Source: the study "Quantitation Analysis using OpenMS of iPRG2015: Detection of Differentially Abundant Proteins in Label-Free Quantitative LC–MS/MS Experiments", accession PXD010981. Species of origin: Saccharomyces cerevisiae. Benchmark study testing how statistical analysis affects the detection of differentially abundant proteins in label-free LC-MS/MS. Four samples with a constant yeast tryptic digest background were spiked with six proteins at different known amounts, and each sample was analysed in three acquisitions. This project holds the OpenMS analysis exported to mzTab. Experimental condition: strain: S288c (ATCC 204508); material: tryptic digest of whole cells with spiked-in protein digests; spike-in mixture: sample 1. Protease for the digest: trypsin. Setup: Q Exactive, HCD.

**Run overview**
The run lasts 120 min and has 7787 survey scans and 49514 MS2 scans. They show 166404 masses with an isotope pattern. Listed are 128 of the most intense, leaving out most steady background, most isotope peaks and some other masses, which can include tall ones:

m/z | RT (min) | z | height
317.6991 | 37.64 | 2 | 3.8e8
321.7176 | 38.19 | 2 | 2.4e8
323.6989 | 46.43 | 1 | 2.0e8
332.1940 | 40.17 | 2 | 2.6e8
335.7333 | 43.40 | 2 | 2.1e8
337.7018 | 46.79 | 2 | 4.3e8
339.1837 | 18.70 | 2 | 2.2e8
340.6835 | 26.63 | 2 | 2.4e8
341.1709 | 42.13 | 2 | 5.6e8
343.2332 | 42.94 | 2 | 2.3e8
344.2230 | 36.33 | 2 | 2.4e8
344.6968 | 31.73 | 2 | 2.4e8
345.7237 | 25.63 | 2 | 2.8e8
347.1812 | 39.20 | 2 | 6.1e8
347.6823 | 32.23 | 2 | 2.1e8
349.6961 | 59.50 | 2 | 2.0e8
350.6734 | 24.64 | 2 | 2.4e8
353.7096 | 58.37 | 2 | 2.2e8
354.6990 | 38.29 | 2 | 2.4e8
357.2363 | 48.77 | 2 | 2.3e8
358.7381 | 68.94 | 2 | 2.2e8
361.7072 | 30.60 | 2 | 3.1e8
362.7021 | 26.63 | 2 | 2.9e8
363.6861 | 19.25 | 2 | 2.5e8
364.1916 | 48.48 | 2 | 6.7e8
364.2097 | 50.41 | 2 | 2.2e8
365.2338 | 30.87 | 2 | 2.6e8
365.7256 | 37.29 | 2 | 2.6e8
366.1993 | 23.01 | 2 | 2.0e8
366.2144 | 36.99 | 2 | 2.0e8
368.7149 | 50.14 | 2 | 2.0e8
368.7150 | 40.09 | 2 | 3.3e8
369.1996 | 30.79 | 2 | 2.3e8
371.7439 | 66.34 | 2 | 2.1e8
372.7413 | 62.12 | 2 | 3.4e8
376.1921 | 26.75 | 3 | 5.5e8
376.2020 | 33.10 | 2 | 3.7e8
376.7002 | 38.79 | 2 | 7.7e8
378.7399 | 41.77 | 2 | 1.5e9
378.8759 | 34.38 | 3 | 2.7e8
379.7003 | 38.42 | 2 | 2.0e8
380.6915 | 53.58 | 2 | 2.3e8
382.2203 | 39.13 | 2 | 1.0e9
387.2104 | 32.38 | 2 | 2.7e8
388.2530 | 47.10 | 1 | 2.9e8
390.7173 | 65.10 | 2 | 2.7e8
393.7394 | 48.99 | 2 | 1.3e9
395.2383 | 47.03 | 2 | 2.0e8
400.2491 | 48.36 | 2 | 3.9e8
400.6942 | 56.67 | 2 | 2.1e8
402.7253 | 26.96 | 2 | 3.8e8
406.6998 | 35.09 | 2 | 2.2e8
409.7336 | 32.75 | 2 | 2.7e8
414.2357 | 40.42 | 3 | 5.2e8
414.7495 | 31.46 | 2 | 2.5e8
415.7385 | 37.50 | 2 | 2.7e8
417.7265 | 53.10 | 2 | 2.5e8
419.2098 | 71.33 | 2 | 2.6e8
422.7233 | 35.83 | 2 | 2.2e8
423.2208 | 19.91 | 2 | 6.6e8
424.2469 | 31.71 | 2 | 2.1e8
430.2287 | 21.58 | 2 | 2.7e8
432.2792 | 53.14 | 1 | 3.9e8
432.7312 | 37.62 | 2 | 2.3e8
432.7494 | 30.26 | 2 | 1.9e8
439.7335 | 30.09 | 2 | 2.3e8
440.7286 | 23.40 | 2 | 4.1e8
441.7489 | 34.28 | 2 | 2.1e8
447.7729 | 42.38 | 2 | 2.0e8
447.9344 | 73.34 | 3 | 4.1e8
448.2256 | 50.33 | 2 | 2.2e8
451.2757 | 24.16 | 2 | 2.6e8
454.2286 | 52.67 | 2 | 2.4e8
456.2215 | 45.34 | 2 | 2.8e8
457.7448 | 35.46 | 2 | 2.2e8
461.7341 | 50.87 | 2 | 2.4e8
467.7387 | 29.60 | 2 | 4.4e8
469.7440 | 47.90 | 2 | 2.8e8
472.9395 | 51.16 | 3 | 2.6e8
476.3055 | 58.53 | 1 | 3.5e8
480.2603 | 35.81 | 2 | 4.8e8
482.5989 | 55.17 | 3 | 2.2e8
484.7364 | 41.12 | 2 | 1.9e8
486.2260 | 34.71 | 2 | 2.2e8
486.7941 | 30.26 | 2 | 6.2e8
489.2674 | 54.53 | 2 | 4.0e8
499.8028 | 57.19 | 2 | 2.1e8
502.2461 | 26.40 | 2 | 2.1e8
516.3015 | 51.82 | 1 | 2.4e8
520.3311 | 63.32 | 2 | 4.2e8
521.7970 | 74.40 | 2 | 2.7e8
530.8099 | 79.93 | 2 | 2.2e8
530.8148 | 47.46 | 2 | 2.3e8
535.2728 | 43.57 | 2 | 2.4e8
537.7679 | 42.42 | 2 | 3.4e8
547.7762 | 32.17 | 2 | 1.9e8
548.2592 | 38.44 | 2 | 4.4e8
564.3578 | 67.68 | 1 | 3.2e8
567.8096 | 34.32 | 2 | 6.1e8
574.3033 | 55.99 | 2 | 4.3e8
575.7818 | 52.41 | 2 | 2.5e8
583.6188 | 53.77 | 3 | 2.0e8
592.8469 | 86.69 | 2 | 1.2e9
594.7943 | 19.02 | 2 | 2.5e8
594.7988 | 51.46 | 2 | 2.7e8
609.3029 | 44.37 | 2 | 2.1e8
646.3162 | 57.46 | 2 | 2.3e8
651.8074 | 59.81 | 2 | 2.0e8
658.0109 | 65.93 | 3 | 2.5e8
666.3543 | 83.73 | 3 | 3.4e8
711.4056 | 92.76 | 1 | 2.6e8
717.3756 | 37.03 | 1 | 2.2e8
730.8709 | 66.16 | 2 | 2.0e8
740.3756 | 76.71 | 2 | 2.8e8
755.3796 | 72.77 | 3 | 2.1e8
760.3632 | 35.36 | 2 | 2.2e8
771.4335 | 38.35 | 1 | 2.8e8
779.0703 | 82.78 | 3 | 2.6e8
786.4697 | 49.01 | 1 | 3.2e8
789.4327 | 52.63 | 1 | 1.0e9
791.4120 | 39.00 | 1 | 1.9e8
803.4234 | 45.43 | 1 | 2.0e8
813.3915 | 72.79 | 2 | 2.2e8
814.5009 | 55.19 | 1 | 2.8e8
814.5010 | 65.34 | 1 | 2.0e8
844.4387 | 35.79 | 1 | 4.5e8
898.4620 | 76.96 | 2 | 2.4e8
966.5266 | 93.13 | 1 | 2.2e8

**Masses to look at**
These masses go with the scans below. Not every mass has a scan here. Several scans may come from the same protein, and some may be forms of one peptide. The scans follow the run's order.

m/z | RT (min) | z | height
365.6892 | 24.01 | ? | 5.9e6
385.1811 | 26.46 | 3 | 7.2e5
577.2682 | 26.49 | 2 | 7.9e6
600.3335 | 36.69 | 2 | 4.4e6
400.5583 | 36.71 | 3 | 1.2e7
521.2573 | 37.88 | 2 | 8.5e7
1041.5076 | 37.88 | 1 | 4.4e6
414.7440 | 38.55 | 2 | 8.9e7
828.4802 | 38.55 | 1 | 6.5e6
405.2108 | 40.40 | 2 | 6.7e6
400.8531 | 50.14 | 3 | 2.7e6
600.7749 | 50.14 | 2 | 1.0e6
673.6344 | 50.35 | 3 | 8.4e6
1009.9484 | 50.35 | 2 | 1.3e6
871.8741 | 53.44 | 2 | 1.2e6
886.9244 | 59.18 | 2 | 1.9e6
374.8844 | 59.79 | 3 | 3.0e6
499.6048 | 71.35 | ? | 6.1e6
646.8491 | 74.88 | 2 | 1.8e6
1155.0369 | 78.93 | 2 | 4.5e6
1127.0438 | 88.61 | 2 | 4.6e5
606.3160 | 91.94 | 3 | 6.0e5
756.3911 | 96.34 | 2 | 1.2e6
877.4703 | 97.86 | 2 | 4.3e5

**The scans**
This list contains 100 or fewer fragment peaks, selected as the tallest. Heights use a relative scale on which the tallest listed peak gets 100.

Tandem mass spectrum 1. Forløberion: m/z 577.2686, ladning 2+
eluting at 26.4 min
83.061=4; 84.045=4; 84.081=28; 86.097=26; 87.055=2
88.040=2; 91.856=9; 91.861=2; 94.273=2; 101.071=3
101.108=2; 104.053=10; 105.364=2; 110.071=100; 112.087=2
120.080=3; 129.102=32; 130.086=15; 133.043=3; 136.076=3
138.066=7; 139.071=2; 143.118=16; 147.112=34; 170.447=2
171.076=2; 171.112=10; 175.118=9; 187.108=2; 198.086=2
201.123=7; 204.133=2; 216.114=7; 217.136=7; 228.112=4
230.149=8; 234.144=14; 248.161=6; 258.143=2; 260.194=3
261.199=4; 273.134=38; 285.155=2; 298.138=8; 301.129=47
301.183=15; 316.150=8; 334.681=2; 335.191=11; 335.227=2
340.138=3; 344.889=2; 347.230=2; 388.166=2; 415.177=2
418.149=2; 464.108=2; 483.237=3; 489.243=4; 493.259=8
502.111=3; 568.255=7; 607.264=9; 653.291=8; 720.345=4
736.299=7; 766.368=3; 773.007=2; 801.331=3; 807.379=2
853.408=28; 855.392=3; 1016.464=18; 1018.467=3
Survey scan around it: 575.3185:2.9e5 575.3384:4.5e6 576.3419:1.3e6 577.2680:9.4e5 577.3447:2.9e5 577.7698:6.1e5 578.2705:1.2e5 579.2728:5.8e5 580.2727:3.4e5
Assignment: HYSLC(+57.02)SASTK, 99%
Fragment assignments:
| m/z | ion |
|---|---|
| 84.081 | K-NH3 immonium |
| 86.097 | L/I immonium |
| 101.108 | K immonium |
| 110.071 | H immonium |
| 129.102 | y1-H2O |
| 130.086 | y1-NH3 |
| 133.043 | C(cam) immonium |
| 136.076 | Y immonium |
| 147.112 | y1 |
| 201.123 | int. SL |
| 230.149 | y2-H2O |
| 248.161 | y2 |
| 273.134 | a2 |
| 301.129 | b2 |
| 335.191 | y3 |
| 388.166 | b3 |
| 483.237 | b4-H2O |
| 493.259 | y5 |
| 568.255 | prec-H2O++ |
| 653.291 | y6 |
| 766.368 | y7 |
| 801.331 | b7-H2O |
| 853.408 | y8 |
| 1016.464 | y9 |

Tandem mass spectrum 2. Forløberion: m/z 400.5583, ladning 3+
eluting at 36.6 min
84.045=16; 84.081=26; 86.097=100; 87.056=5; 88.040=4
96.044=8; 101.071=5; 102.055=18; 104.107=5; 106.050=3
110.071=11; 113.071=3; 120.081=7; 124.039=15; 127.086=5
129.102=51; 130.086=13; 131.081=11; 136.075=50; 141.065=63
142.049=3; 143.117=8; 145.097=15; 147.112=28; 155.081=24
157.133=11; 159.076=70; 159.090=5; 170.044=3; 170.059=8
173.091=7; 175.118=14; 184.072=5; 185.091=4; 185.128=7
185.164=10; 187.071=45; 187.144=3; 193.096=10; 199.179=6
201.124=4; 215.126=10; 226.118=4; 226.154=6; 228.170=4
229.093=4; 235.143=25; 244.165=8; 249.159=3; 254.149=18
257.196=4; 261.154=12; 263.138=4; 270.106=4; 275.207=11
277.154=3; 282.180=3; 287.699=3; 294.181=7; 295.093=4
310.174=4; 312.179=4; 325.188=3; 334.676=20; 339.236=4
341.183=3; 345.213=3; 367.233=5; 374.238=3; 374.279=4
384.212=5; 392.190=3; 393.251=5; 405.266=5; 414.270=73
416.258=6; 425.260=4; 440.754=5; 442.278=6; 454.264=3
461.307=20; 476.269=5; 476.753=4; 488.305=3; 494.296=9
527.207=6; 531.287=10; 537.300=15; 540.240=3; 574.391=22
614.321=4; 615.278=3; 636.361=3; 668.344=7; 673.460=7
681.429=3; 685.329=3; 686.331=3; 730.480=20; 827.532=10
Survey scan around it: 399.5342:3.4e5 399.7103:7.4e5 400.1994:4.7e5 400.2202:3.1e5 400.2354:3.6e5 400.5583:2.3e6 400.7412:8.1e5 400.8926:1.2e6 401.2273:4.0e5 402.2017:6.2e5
Assignment: GEADPGVISVKK, 99%
Fragment assignments:
| m/z | ion |
|---|---|
| 84.045 | E-H2O immonium |
| 84.081 | K-NH3 immonium |
| 86.097 | L/I immonium |
| 88.040 | D immonium |
| 102.055 | E immonium |
| 129.102 | y1-H2O |
| 130.086 | y1-NH3 |
| 147.112 | y1 |
| 159.076 | a2 |
| 187.071 | b2 |
| 254.149 | int. PGV |
| 257.196 | y2-H2O |
| 270.106 | int. DPG |
| 275.207 | y2 |
| 287.699 | y5++ |
| 367.233 | int. PGVI |
| 374.279 | y3 |
| 405.266 | y8-H2O++ |
| 414.270 | y8++ |
| 454.264 | int. PGVIS |
| 461.307 | y4 |
| 527.207 | b6 |
| 574.391 | y5 |
| 673.460 | y6 |
| 730.480 | y7 |
| 827.532 | y8 |

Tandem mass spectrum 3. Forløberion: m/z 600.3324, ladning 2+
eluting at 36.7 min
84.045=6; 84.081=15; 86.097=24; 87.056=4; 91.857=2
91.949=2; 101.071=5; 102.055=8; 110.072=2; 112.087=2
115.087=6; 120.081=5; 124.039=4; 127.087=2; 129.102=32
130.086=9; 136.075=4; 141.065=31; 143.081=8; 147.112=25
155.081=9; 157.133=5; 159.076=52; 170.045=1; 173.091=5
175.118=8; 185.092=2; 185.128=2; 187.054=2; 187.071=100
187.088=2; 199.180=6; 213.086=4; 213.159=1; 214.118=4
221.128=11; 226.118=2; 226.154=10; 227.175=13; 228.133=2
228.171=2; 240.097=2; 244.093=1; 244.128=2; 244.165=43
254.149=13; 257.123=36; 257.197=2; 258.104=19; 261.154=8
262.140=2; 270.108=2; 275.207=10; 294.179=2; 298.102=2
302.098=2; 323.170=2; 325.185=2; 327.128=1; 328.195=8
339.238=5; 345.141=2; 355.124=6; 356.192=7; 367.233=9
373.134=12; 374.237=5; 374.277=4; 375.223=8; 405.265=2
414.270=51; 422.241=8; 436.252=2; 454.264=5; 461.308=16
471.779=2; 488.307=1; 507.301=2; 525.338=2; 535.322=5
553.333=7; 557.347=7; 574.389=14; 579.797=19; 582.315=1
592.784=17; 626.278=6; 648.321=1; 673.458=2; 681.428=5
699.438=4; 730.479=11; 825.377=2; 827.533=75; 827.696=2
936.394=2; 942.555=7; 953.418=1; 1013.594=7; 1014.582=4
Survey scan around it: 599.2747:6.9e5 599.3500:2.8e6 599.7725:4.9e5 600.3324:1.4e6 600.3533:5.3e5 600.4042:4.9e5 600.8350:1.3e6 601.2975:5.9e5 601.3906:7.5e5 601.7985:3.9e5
Same neutral mass as scan 2, in a different charge state and at about the same time. Shared peaks include scan 2's y2, y3, y4, y5, y6, y7, y8 and y8++.
Assignment: GEADPGVISVKK, 99%
Fragment assignments:
| m/z | ion |
|---|---|
| 84.045 | E-H2O immonium |
| 84.081 | K-NH3 immonium |
| 86.097 | L/I immonium |
| 102.055 | E immonium |
| 127.087 | int. PG-CO |
| 129.102 | y1-H2O |
| 130.086 | y1-NH3 |
| 147.112 | y1 |
| 155.081 | int. PG |
| 159.076 | a2 |
| 185.092 | int. DP-CO |
| 187.071 | b2 |
| 213.086 | int. DP |
| 213.159 | int. VI |
| 228.171 | int. VK |
| 240.097 | b3-H2O |
| 254.149 | int. PGV |
| 257.197 | y2-H2O |
| 258.104 | b3 |
| 270.108 | int. DPG |
| 275.207 | y2 |
| 345.141 | a4 |
| 355.124 | b4-H2O |
| 367.233 | int. PGVI |
| 373.134 | b4 |
| 374.277 | y3 |
| 405.265 | y8-H2O++ |
| 414.270 | y8++ |
| 454.264 | int. PGVIS |
| 461.308 | y4 |
| 471.779 | y9++ |
| 507.301 | y10++ |
| 553.333 | int. PGVISV |
| 574.389 | y5 |
| 626.278 | b7 |
| 673.458 | y6 |
| 730.479 | y7 |
| 827.533 | y8 |
| 942.555 | y9 |
| 1013.594 | y10 |

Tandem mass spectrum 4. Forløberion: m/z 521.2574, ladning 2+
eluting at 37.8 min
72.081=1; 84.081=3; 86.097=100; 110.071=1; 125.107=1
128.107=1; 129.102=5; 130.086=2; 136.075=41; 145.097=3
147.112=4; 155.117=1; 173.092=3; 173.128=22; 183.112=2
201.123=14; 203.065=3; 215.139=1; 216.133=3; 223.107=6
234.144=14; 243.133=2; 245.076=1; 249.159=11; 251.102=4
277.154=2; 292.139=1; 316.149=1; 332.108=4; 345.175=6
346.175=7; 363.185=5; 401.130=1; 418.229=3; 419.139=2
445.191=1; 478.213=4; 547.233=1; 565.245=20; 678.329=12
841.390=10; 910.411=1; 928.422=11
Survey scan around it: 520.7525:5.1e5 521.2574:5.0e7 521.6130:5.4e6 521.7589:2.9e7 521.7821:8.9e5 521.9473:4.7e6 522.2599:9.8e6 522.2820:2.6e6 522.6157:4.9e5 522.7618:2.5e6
Assignment: ISYISDESK, 99%
Fragment assignments:
| m/z | ion |
|---|---|
| 84.081 | K-NH3 immonium |
| 86.097 | L/I immonium |
| 129.102 | y1-H2O |
| 130.086 | y1-NH3 |
| 136.075 | Y immonium |
| 147.112 | y1 |
| 173.128 | a2 |
| 183.112 | b2-H2O |
| 201.123 | b2 |
| 203.065 | int. SD |
| 216.133 | y2-H2O |
| 223.107 | int. SY-CO |
| 234.144 | y2 |
| 245.076 | int. DE |
| 249.159 | int. YI-CO |
| 251.102 | int. SY |
| 277.154 | int. YI |
| 316.149 | int. ISD |
| 332.108 | int. SDE |
| 345.175 | y3-H2O |
| 346.175 | b3-H2O |
| 363.185 | y3 |
| 419.139 | int. SDES |
| 445.191 | int. ISDE |
| 478.213 | y4 |
| 547.233 | y5-H2O |
| 565.245 | y5 |
| 678.329 | y6 |
| 841.390 | y7 |
| 910.411 | y8-H2O |
| 928.422 | y8 |

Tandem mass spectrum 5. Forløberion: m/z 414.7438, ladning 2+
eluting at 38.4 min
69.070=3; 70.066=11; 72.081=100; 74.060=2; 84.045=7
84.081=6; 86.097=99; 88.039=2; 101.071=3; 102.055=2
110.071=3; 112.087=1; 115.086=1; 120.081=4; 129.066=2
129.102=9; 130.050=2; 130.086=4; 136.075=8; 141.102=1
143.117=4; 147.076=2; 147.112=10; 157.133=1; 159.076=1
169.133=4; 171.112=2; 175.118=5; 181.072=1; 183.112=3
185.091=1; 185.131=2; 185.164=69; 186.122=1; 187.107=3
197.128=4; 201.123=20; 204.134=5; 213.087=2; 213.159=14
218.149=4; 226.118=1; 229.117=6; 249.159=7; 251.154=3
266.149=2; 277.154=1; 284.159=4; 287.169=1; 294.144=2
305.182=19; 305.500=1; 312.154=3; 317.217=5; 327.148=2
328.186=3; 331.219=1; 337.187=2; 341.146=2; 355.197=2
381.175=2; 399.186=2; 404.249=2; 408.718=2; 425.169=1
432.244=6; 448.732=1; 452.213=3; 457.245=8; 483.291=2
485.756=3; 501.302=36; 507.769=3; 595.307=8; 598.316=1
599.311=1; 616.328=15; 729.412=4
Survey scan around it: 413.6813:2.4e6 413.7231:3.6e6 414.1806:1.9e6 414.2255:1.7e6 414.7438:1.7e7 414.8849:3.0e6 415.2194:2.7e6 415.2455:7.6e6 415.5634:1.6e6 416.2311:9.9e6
Assignment: VLDPVSAK, 99%
Fragment assignments:
| m/z | ion |
|---|---|
| 70.066 | P immonium |
| 72.081 | V immonium |
| 84.081 | K-NH3 immonium |
| 86.097 | L/I immonium |
| 88.039 | D immonium |
| 129.102 | y1-H2O |
| 130.086 | y1-NH3 |
| 147.112 | y1 |
| 159.076 | int. SA |
| 169.133 | int. PV-CO |
| 185.091 | int. DP-CO |
| 185.164 | a2 |
| 187.107 | int. VS |
| 197.128 | int. PV |
| 201.123 | y2-NH3 |
| 213.087 | int. DP |
| 213.159 | b2 |
| 218.149 | y2 |
| 229.117 | int. LD |
| 251.154 | y5++ |
| 266.149 | int. PVS-H2O |
| 284.159 | int. PVS |
| 287.169 | y3-H2O |
| 305.182 | y3 |
| 312.154 | int. DPV |
| 328.186 | b3 |
| 355.197 | int. PVSA |
| 399.186 | int. DPVS |
| 404.249 | y4 |
| 483.291 | y5-H2O |
| 501.302 | y5 |
| 598.316 | y6-H2O |
| 616.328 | y6 |
| 729.412 | y7 |

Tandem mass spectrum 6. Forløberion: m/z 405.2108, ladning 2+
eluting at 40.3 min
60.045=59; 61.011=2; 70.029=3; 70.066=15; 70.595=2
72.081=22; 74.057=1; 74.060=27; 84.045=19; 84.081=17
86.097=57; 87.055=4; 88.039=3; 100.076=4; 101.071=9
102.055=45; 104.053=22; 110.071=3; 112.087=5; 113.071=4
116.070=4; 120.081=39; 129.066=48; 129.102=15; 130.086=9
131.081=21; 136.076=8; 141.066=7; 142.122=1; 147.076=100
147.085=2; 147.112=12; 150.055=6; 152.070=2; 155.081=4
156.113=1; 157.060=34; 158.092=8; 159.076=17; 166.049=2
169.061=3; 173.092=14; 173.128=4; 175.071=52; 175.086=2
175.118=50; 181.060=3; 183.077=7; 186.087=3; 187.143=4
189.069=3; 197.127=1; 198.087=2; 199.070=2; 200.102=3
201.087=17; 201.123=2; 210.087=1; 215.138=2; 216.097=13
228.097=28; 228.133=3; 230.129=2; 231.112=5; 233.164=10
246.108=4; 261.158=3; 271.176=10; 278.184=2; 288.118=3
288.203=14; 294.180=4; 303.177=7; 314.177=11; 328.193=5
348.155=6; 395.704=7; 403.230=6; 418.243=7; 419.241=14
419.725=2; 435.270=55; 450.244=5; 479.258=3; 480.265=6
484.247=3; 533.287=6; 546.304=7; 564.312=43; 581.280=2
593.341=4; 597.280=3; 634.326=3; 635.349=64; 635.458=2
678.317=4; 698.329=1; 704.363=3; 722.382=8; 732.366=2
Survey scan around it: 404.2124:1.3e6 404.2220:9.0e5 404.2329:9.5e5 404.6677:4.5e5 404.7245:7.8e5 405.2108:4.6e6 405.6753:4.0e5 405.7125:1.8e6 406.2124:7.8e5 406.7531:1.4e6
Assignment: SSAEFLR, 99%
Fragment assignments:
| m/z | ion |
|---|---|
| 60.045 | a1 |
| 84.045 | E-H2O immonium |
| 86.097 | L/I immonium |
| 102.055 | E immonium |
| 112.087 | R-NH3 immonium |
| 120.081 | F immonium |
| 131.081 | int. SA-CO |
| 141.066 | int. SA-H2O |
| 147.076 | a2 |
| 157.060 | b2-H2O |
| 158.092 | y1-NH3 |
| 159.076 | int. SA |
| 173.092 | int. AE-CO |
| 175.071 | b2 |
| 175.118 | y1 |
| 183.077 | int. AE-H2O |
| 201.087 | int. AE |
| 228.097 | b3-H2O |
| 233.164 | int. FL-CO |
| 246.108 | b3 |
| 261.158 | int. FL |
| 271.176 | y2-NH3 |
| 288.118 | int. SAE |
| 288.203 | y2 |
| 348.155 | int. AEF |
| 418.243 | y3-NH3 |
| 435.270 | y3 |
| 546.304 | y4-H2O |
| 564.312 | y4 |
| 635.349 | y5 |
| 722.382 | y6 |

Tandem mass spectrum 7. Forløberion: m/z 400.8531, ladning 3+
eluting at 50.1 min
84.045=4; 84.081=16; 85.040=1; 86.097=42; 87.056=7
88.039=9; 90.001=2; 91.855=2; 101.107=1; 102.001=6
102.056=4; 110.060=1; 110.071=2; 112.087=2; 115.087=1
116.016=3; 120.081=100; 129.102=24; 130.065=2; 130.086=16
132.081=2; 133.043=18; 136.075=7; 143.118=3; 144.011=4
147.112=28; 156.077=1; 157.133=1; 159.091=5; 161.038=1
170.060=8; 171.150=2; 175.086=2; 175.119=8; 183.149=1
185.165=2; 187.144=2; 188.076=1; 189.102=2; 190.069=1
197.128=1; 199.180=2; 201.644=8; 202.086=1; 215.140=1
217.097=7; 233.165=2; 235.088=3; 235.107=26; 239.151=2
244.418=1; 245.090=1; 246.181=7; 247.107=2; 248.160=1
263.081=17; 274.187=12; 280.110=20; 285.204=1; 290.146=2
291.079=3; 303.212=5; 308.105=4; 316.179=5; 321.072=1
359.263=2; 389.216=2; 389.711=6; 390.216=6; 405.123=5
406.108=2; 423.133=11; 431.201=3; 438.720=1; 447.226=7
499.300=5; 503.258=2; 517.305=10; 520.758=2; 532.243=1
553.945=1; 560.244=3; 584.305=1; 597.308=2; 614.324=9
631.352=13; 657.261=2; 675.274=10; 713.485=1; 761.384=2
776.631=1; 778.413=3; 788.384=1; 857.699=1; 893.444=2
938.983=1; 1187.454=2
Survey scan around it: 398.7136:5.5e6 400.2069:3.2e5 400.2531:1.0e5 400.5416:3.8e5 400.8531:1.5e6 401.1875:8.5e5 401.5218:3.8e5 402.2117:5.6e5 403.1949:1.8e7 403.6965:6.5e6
Assignment: C(+57.02)FDFNDVRK, 99%
Fragment assignments:
| m/z | ion |
|---|---|
| 84.081 | K-NH3 immonium |
| 87.056 | N immonium |
| 88.039 | D immonium |
| 101.107 | K immonium |
| 112.087 | R-NH3 immonium |
| 120.081 | F immonium |
| 129.102 | y1-H2O |
| 130.086 | y1-NH3 |
| 133.043 | a1 |
| 147.112 | y1 |
| 201.644 | y3++ |
| 280.110 | a2 |
| 285.204 | y2-H2O |
| 303.212 | y2 |
| 308.105 | b2 |
| 316.179 | y5++ |
| 389.711 | y6++ |
| 405.123 | b3-H2O |
| 423.133 | b3 |
| 447.226 | y7++ |
| 499.300 | y4-H2O |
| 517.305 | y4 |
| 520.758 | y8++ |
| 614.324 | y5-NH3 |
| 631.352 | y5 |
| 761.384 | y6-NH3 |
| 778.413 | y6 |
| 893.444 | y7 |

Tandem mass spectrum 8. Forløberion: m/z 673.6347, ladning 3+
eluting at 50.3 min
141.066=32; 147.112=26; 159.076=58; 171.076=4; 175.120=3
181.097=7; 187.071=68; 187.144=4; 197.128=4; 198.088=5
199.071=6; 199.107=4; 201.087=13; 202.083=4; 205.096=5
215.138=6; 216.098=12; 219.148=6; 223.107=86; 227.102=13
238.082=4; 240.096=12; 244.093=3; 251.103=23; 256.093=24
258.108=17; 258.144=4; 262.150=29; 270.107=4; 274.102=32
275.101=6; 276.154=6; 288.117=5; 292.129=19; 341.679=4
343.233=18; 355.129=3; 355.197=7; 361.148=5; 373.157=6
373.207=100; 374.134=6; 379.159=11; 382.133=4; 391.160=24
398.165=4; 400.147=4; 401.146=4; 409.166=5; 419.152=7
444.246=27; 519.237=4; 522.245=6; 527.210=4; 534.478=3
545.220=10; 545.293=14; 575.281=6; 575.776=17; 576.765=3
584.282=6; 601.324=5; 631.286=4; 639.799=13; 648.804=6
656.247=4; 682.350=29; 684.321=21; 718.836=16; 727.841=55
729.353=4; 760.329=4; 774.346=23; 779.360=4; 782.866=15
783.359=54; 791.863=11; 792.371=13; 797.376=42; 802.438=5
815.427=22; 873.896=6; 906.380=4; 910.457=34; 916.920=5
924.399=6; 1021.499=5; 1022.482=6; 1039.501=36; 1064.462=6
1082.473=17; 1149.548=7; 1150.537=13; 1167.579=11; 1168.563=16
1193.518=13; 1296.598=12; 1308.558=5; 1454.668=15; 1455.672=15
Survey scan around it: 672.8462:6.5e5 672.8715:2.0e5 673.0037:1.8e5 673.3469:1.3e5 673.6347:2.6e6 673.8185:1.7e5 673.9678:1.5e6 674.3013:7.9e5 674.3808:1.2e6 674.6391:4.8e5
Assignment: GESYQSAEQEIDHTAPEK, 99%
Fragment assignments:
| m/z | ion |
|---|---|
| 147.112 | y1 |
| 159.076 | a2 |
| 187.071 | b2 |
| 198.088 | int. QS-H2O |
| 199.107 | int. PE-CO |
| 201.087 | int. AE |
| 216.098 | int. QS |
| 223.107 | int. SY-CO |
| 227.102 | int. PE |
| 240.096 | int. EQ-H2O |
| 251.103 | int. SY |
| 256.093 | b3-H2O |
| 258.108 | int. EQ |
| 258.144 | y2-H2O |
| 270.107 | int. SAE-H2O |
| 274.102 | b3 |
| 276.154 | y2 |
| 288.117 | int. SAE |
| 292.129 | int. YQ |
| 341.679 | y6++ |
| 355.197 | y3-H2O |
| 361.148 | int. SYQ-H2O |
| 373.207 | y3 |
| 379.159 | int. SYQ |
| 419.152 | b4-H2O |
| 444.246 | y4 |
| 545.293 | y5 |
| 575.281 | y10-H2O++ |
| 575.776 | y10-NH3++ |
| 584.282 | y10++ |
| 639.799 | y11-H2O++ |
| 648.804 | y11++ |
| 682.350 | y6 |
| 684.321 | y12++ |
| 718.836 | y13-H2O++ |
| 727.841 | y13++ |
| 779.360 | y7-H2O |
| 782.866 | y14-H2O++ |
| 783.359 | y14-NH3++ |
| 791.863 | y14++ |
| 792.371 | y14++ isotope |
| 797.376 | y7 |
| 910.457 | y8 |
| 916.920 | y16++ |
| 1021.499 | y9-H2O |
| 1022.482 | y9-NH3 |
| 1039.501 | y9 |
| 1149.548 | y10-H2O |
| 1150.537 | y10-NH3 |
| 1296.598 | y11 |
| 1454.668 | y13 |
| 1455.672 | y13 isotope |

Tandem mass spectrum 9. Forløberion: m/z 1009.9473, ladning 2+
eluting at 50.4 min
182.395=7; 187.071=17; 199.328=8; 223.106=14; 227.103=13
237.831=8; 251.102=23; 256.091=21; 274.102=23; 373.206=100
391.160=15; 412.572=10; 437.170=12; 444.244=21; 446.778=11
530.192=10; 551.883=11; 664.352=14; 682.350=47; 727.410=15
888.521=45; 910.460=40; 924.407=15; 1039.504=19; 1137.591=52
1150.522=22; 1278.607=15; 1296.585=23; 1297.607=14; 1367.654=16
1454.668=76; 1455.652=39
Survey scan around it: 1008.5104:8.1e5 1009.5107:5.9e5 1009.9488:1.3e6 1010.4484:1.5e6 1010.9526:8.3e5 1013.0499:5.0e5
Same neutral mass as scan 8, in a different charge state and at about the same time. Shared peaks include scan 8's b3, y3, y4, y6, y8, y9, y11 and y13.
Assignment: GESYQSAEQEIDHTAPEK, 99%
Fragment assignments:
| m/z | ion |
|---|---|
| 187.071 | b2 |
| 223.106 | int. SY-CO |
| 227.103 | int. PE |
| 251.102 | int. SY |
| 256.091 | b3-H2O |
| 274.102 | b3 |
| 373.206 | y3 |
| 437.170 | b4 |
| 444.244 | y4 |
| 682.350 | y6 |
| 910.460 | y8 |
| 1039.504 | y9 |
| 1150.522 | y10-NH3 |
| 1278.607 | y11-H2O |
| 1296.585 | y11 |
| 1367.654 | y12 |
| 1454.668 | y13 |

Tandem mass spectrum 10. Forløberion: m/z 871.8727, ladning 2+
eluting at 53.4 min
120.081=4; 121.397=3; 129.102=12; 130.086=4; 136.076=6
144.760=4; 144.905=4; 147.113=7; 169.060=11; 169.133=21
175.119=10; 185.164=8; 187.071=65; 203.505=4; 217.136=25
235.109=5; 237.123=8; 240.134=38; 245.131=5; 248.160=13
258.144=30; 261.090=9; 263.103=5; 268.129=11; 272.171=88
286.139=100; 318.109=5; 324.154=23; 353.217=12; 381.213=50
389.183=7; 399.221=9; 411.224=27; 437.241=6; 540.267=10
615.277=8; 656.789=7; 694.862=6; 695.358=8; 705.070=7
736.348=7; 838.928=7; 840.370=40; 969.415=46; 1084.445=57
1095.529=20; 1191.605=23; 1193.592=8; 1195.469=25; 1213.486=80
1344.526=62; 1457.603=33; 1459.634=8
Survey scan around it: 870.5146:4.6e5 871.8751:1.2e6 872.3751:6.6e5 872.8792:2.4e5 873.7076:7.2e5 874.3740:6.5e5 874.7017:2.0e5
Assignment: EGVLMEDEGNEEYTK, 99%
Fragment assignments:
| m/z | ion |
|---|---|
| 129.102 | y1-H2O |
| 130.086 | y1-NH3 |
| 136.076 | Y immonium |
| 147.113 | y1 |
| 169.060 | b2-H2O |
| 187.071 | b2 |
| 217.136 | int. LM-CO |
| 245.131 | int. LM |
| 248.160 | y2 |
| 258.144 | a3 |
| 261.090 | int. ME |
| 268.129 | b3-H2O |
| 286.139 | b3 |
| 381.213 | b4-H2O |
| 399.221 | b4 |
| 411.224 | y3 |
| 540.267 | y4 |
| 840.370 | y7 |
| 969.415 | y8 |
| 1084.445 | y9 |
| 1195.469 | y10-H2O |
| 1213.486 | y10 |
| 1344.526 | y11 |
| 1457.603 | y12 |

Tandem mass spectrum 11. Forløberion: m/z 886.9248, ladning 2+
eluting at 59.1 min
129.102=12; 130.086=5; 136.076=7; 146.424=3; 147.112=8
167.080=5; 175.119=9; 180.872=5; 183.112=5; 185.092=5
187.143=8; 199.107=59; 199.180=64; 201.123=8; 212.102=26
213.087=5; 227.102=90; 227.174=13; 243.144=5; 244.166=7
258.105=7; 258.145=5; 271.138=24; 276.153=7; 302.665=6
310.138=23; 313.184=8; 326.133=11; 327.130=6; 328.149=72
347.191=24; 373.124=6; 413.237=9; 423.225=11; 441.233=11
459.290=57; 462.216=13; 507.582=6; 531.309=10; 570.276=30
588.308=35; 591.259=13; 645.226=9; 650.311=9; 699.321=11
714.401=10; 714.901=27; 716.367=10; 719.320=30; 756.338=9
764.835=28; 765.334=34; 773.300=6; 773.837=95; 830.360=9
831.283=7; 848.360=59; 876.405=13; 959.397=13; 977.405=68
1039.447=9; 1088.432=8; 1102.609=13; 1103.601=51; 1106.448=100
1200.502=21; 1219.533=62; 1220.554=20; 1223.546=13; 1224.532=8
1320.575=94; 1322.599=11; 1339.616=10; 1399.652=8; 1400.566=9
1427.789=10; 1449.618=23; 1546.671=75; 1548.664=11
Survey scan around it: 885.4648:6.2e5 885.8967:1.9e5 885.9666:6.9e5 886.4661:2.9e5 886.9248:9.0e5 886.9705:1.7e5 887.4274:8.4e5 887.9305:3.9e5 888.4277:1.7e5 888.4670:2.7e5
Assignment: IIPETLEEEQEDAEK, 99%
Fragment assignments:
| m/z | ion |
|---|---|
| 129.102 | y1-H2O |
| 130.086 | y1-NH3 |
| 147.112 | y1 |
| 199.107 | int. PE-CO |
| 199.180 | a2 |
| 227.102 | int. PE |
| 227.174 | b2 |
| 258.105 | int. EQ |
| 258.145 | y2-H2O |
| 276.153 | y2 |
| 310.138 | int. PET-H2O |
| 328.149 | int. PET |
| 347.191 | y3 |
| 441.233 | int. IPET |
| 462.216 | y4 |
| 570.276 | int. PETLE |
| 591.259 | y5 |
| 699.321 | int. PETLEE |
| 719.320 | y6 |
| 764.835 | y13-H2O++ |
| 765.334 | y13-NH3++ |
| 773.837 | y13++ |
| 830.360 | y7-H2O |
| 848.360 | y7 |
| 959.397 | y8-H2O |
| 977.405 | y8 |
| 1088.432 | y9-H2O |
| 1106.448 | y9 |
| 1219.533 | y10 |
| 1320.575 | y11 |
| 1449.618 | y12 |
| 1546.671 | y13 |

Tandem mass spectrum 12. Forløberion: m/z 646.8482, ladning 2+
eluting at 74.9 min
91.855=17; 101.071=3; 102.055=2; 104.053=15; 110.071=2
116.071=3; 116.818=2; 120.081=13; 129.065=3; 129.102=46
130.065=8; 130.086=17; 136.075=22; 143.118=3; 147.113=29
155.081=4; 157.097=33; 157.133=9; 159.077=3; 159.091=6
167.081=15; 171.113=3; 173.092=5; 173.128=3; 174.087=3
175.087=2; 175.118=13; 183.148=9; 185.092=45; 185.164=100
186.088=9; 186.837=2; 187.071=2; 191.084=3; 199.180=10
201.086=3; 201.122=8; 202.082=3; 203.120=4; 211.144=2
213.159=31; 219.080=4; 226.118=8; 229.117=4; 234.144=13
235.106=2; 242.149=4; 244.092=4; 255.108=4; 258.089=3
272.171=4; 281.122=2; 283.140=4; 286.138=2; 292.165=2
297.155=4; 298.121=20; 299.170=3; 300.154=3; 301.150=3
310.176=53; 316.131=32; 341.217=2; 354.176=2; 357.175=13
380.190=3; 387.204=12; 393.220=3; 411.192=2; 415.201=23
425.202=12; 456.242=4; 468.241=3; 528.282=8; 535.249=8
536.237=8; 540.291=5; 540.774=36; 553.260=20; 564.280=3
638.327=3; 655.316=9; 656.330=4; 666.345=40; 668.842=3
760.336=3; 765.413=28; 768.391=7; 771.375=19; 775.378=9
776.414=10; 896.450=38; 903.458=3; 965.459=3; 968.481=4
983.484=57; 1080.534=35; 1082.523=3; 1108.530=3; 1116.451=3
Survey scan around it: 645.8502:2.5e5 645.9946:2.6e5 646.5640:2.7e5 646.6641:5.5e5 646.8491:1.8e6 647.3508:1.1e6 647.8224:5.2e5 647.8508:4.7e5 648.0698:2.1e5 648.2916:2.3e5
Assignment: LVPSMVLQDYK, 99%
Fragment assignments:
| m/z | ion |
|---|---|
| 101.071 | Q immonium |
| 104.053 | M immonium |
| 129.102 | y1-H2O |
| 130.086 | y1-NH3 |
| 136.075 | Y immonium |
| 147.113 | y1 |
| 157.097 | int. PS-CO |
| 167.081 | int. PS-H2O |
| 185.092 | int. PS |
| 185.164 | a2 |
| 191.084 | int. SM-CO |
| 213.159 | b2 |
| 219.080 | int. SM |
| 242.149 | int. LQ |
| 244.092 | int. QD |
| 292.165 | y2-H2O |
| 298.121 | int. PSM-H2O |
| 310.176 | y2 |
| 316.131 | int. PSM |
| 341.217 | int. VLQ |
| 357.175 | int. LQD |
| 415.201 | int. VPSM |
| 425.202 | y3 |
| 456.242 | int. VLQD |
| 528.282 | b5 |
| 535.249 | y4-H2O |
| 536.237 | y4-NH3 |
| 540.774 | y9++ |
| 553.260 | y4 |
| 666.345 | y5 |
| 765.413 | y6 |
| 896.450 | y7 |
| 983.484 | y8 |
| 1080.534 | y9 |

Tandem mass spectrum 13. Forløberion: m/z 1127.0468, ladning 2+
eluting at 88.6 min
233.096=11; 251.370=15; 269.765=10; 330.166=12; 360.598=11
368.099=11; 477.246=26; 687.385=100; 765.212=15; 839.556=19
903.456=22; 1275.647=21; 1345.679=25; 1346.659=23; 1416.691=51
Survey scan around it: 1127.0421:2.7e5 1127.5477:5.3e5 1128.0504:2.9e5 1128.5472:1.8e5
Assignment: SIEMTGAFAAANSVSEPIGC(+57.02)IK, 90%
Fragment assignments:
| m/z | ion |
|---|---|
| 233.096 | int. MT |
| 330.166 | b3 |
| 477.246 | y4 |
| 687.385 | y6 |
| 903.456 | y8 |
| 1345.679 | y13 |
| 1416.691 | y14 |

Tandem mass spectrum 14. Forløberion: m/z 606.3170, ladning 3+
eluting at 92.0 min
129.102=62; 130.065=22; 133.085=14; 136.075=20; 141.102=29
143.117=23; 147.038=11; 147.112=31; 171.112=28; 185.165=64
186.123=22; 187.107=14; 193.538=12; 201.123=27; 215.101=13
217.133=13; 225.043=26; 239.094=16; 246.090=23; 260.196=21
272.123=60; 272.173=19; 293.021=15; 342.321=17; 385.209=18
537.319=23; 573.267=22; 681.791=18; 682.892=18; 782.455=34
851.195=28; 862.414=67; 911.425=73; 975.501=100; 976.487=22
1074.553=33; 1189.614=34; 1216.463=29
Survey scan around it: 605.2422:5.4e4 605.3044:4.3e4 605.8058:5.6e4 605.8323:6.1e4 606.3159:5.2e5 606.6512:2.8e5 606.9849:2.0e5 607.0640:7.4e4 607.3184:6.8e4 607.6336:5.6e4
Assignment: LGVDLMNVLDDKDEIK, 90%
Fragment assignments:
| m/z | ion |
|---|---|
| 129.102 | y1-H2O |
| 143.117 | a2 |
| 147.112 | y1 |
| 171.112 | b2 |
| 260.196 | y2 |
| 272.123 | int. GVD |
| 385.209 | b4 |
| 862.414 | y7 |
| 975.501 | y8 |
| 1074.553 | y9 |

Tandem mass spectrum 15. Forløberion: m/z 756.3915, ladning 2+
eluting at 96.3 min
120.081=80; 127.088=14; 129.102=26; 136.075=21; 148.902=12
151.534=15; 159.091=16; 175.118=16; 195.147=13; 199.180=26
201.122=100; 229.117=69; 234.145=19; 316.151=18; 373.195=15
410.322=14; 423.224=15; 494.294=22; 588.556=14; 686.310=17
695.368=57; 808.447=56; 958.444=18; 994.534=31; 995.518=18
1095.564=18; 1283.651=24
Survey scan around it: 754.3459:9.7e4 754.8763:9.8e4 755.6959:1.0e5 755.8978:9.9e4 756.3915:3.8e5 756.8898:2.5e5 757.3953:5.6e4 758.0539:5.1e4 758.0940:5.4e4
Assignment: VESTTWLNSFLSK, 99%
Fragment assignments:
| m/z | ion |
|---|---|
| 120.081 | F immonium |
| 129.102 | y1-H2O |
| 159.091 | W immonium |
| 201.122 | a2 |
| 229.117 | b2 |
| 234.145 | y2 |
| 316.151 | b3 |
| 494.294 | y4 |
| 686.310 | b6-H2O |
| 695.368 | y6 |
| 808.447 | y7 |
| 994.534 | y8 |
| 1095.564 | y9 |
| 1283.651 | y11 |

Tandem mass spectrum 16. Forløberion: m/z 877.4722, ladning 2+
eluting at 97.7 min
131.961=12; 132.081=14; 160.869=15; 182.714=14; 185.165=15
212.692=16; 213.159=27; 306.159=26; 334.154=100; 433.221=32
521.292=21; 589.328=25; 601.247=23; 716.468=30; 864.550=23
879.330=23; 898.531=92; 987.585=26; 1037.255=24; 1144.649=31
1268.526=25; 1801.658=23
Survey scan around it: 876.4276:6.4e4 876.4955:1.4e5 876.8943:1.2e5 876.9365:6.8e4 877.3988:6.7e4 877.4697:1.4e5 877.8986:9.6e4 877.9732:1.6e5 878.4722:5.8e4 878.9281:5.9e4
Assignment: FWVIYM(+15.99)PVLSQQVK, 90%
Fragment assignments:
| m/z | ion |
|---|---|
| 185.165 | int. VI-CO |
| 213.159 | int. VI |
| 306.159 | a2 |
| 334.154 | b2 |
| 433.221 | b3 |
| 589.328 | y5 |
| 898.531 | y8 |

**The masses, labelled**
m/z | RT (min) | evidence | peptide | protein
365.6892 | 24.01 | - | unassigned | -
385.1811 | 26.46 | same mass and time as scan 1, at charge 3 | HYSLC(+57.02)SASTK | YHB1
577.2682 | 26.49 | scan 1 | HYSLC(+57.02)SASTK | YHB1
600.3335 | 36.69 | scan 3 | GEADPGVISVKK | TAL1
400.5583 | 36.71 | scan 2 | GEADPGVISVKK | TAL1
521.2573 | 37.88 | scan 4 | ISYISDESK | TAL1
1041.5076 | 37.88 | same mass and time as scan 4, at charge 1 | ISYISDESK | TAL1
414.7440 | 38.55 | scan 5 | VLDPVSAK | TAL1
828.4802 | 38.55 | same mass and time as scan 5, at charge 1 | VLDPVSAK | TAL1
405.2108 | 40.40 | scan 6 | SSAEFLR | YLR257W
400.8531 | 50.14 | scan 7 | C(+57.02)FDFNDVRK | TCB3
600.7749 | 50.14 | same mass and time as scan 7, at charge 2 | C(+57.02)FDFNDVRK | TCB3
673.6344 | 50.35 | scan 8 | GESYQSAEQEIDHTAPEK | YLR257W
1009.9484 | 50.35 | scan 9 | GESYQSAEQEIDHTAPEK | YLR257W
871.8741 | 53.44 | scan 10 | EGVLMEDEGNEEYTK | YLR257W
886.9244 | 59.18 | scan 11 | IIPETLEEEQEDAEK | YLR257W
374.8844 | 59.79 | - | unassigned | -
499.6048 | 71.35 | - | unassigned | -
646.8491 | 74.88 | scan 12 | LVPSMVLQDYK | DEG1
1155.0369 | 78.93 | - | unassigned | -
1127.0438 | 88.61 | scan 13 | SIEMTGAFAAANSVSEPIGC(+57.02)IK | TCB3
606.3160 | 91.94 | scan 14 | LGVDLMNVLDDKDEIK | UBP12
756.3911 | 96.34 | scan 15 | VESTTWLNSFLSK | TCB3
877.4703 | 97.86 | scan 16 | FWVIYM(+15.99)PVLSQQVK | TCB3

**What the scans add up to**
- Scans 2, 3, 4 and 5: 3 peptides of Transaldolase (TAL1, P15019). These scans cover residues 209-220, 274-281 and 288-296 of its 335 residues.
- Scans 6, 8, 9, 10 and 11: 4 peptides of Uncharacterized protein YLR257W (YLR257W, Q06146). These scans cover residues 195-212, 229-235 and 280-309 of its 321 residues.
- Scans 7, 13, 15 and 16: 4 peptides of Tricalbin-3 (TCB3, Q03640). These scans cover residues 273-299, 564-572 and 780-801 of its 1545 residues.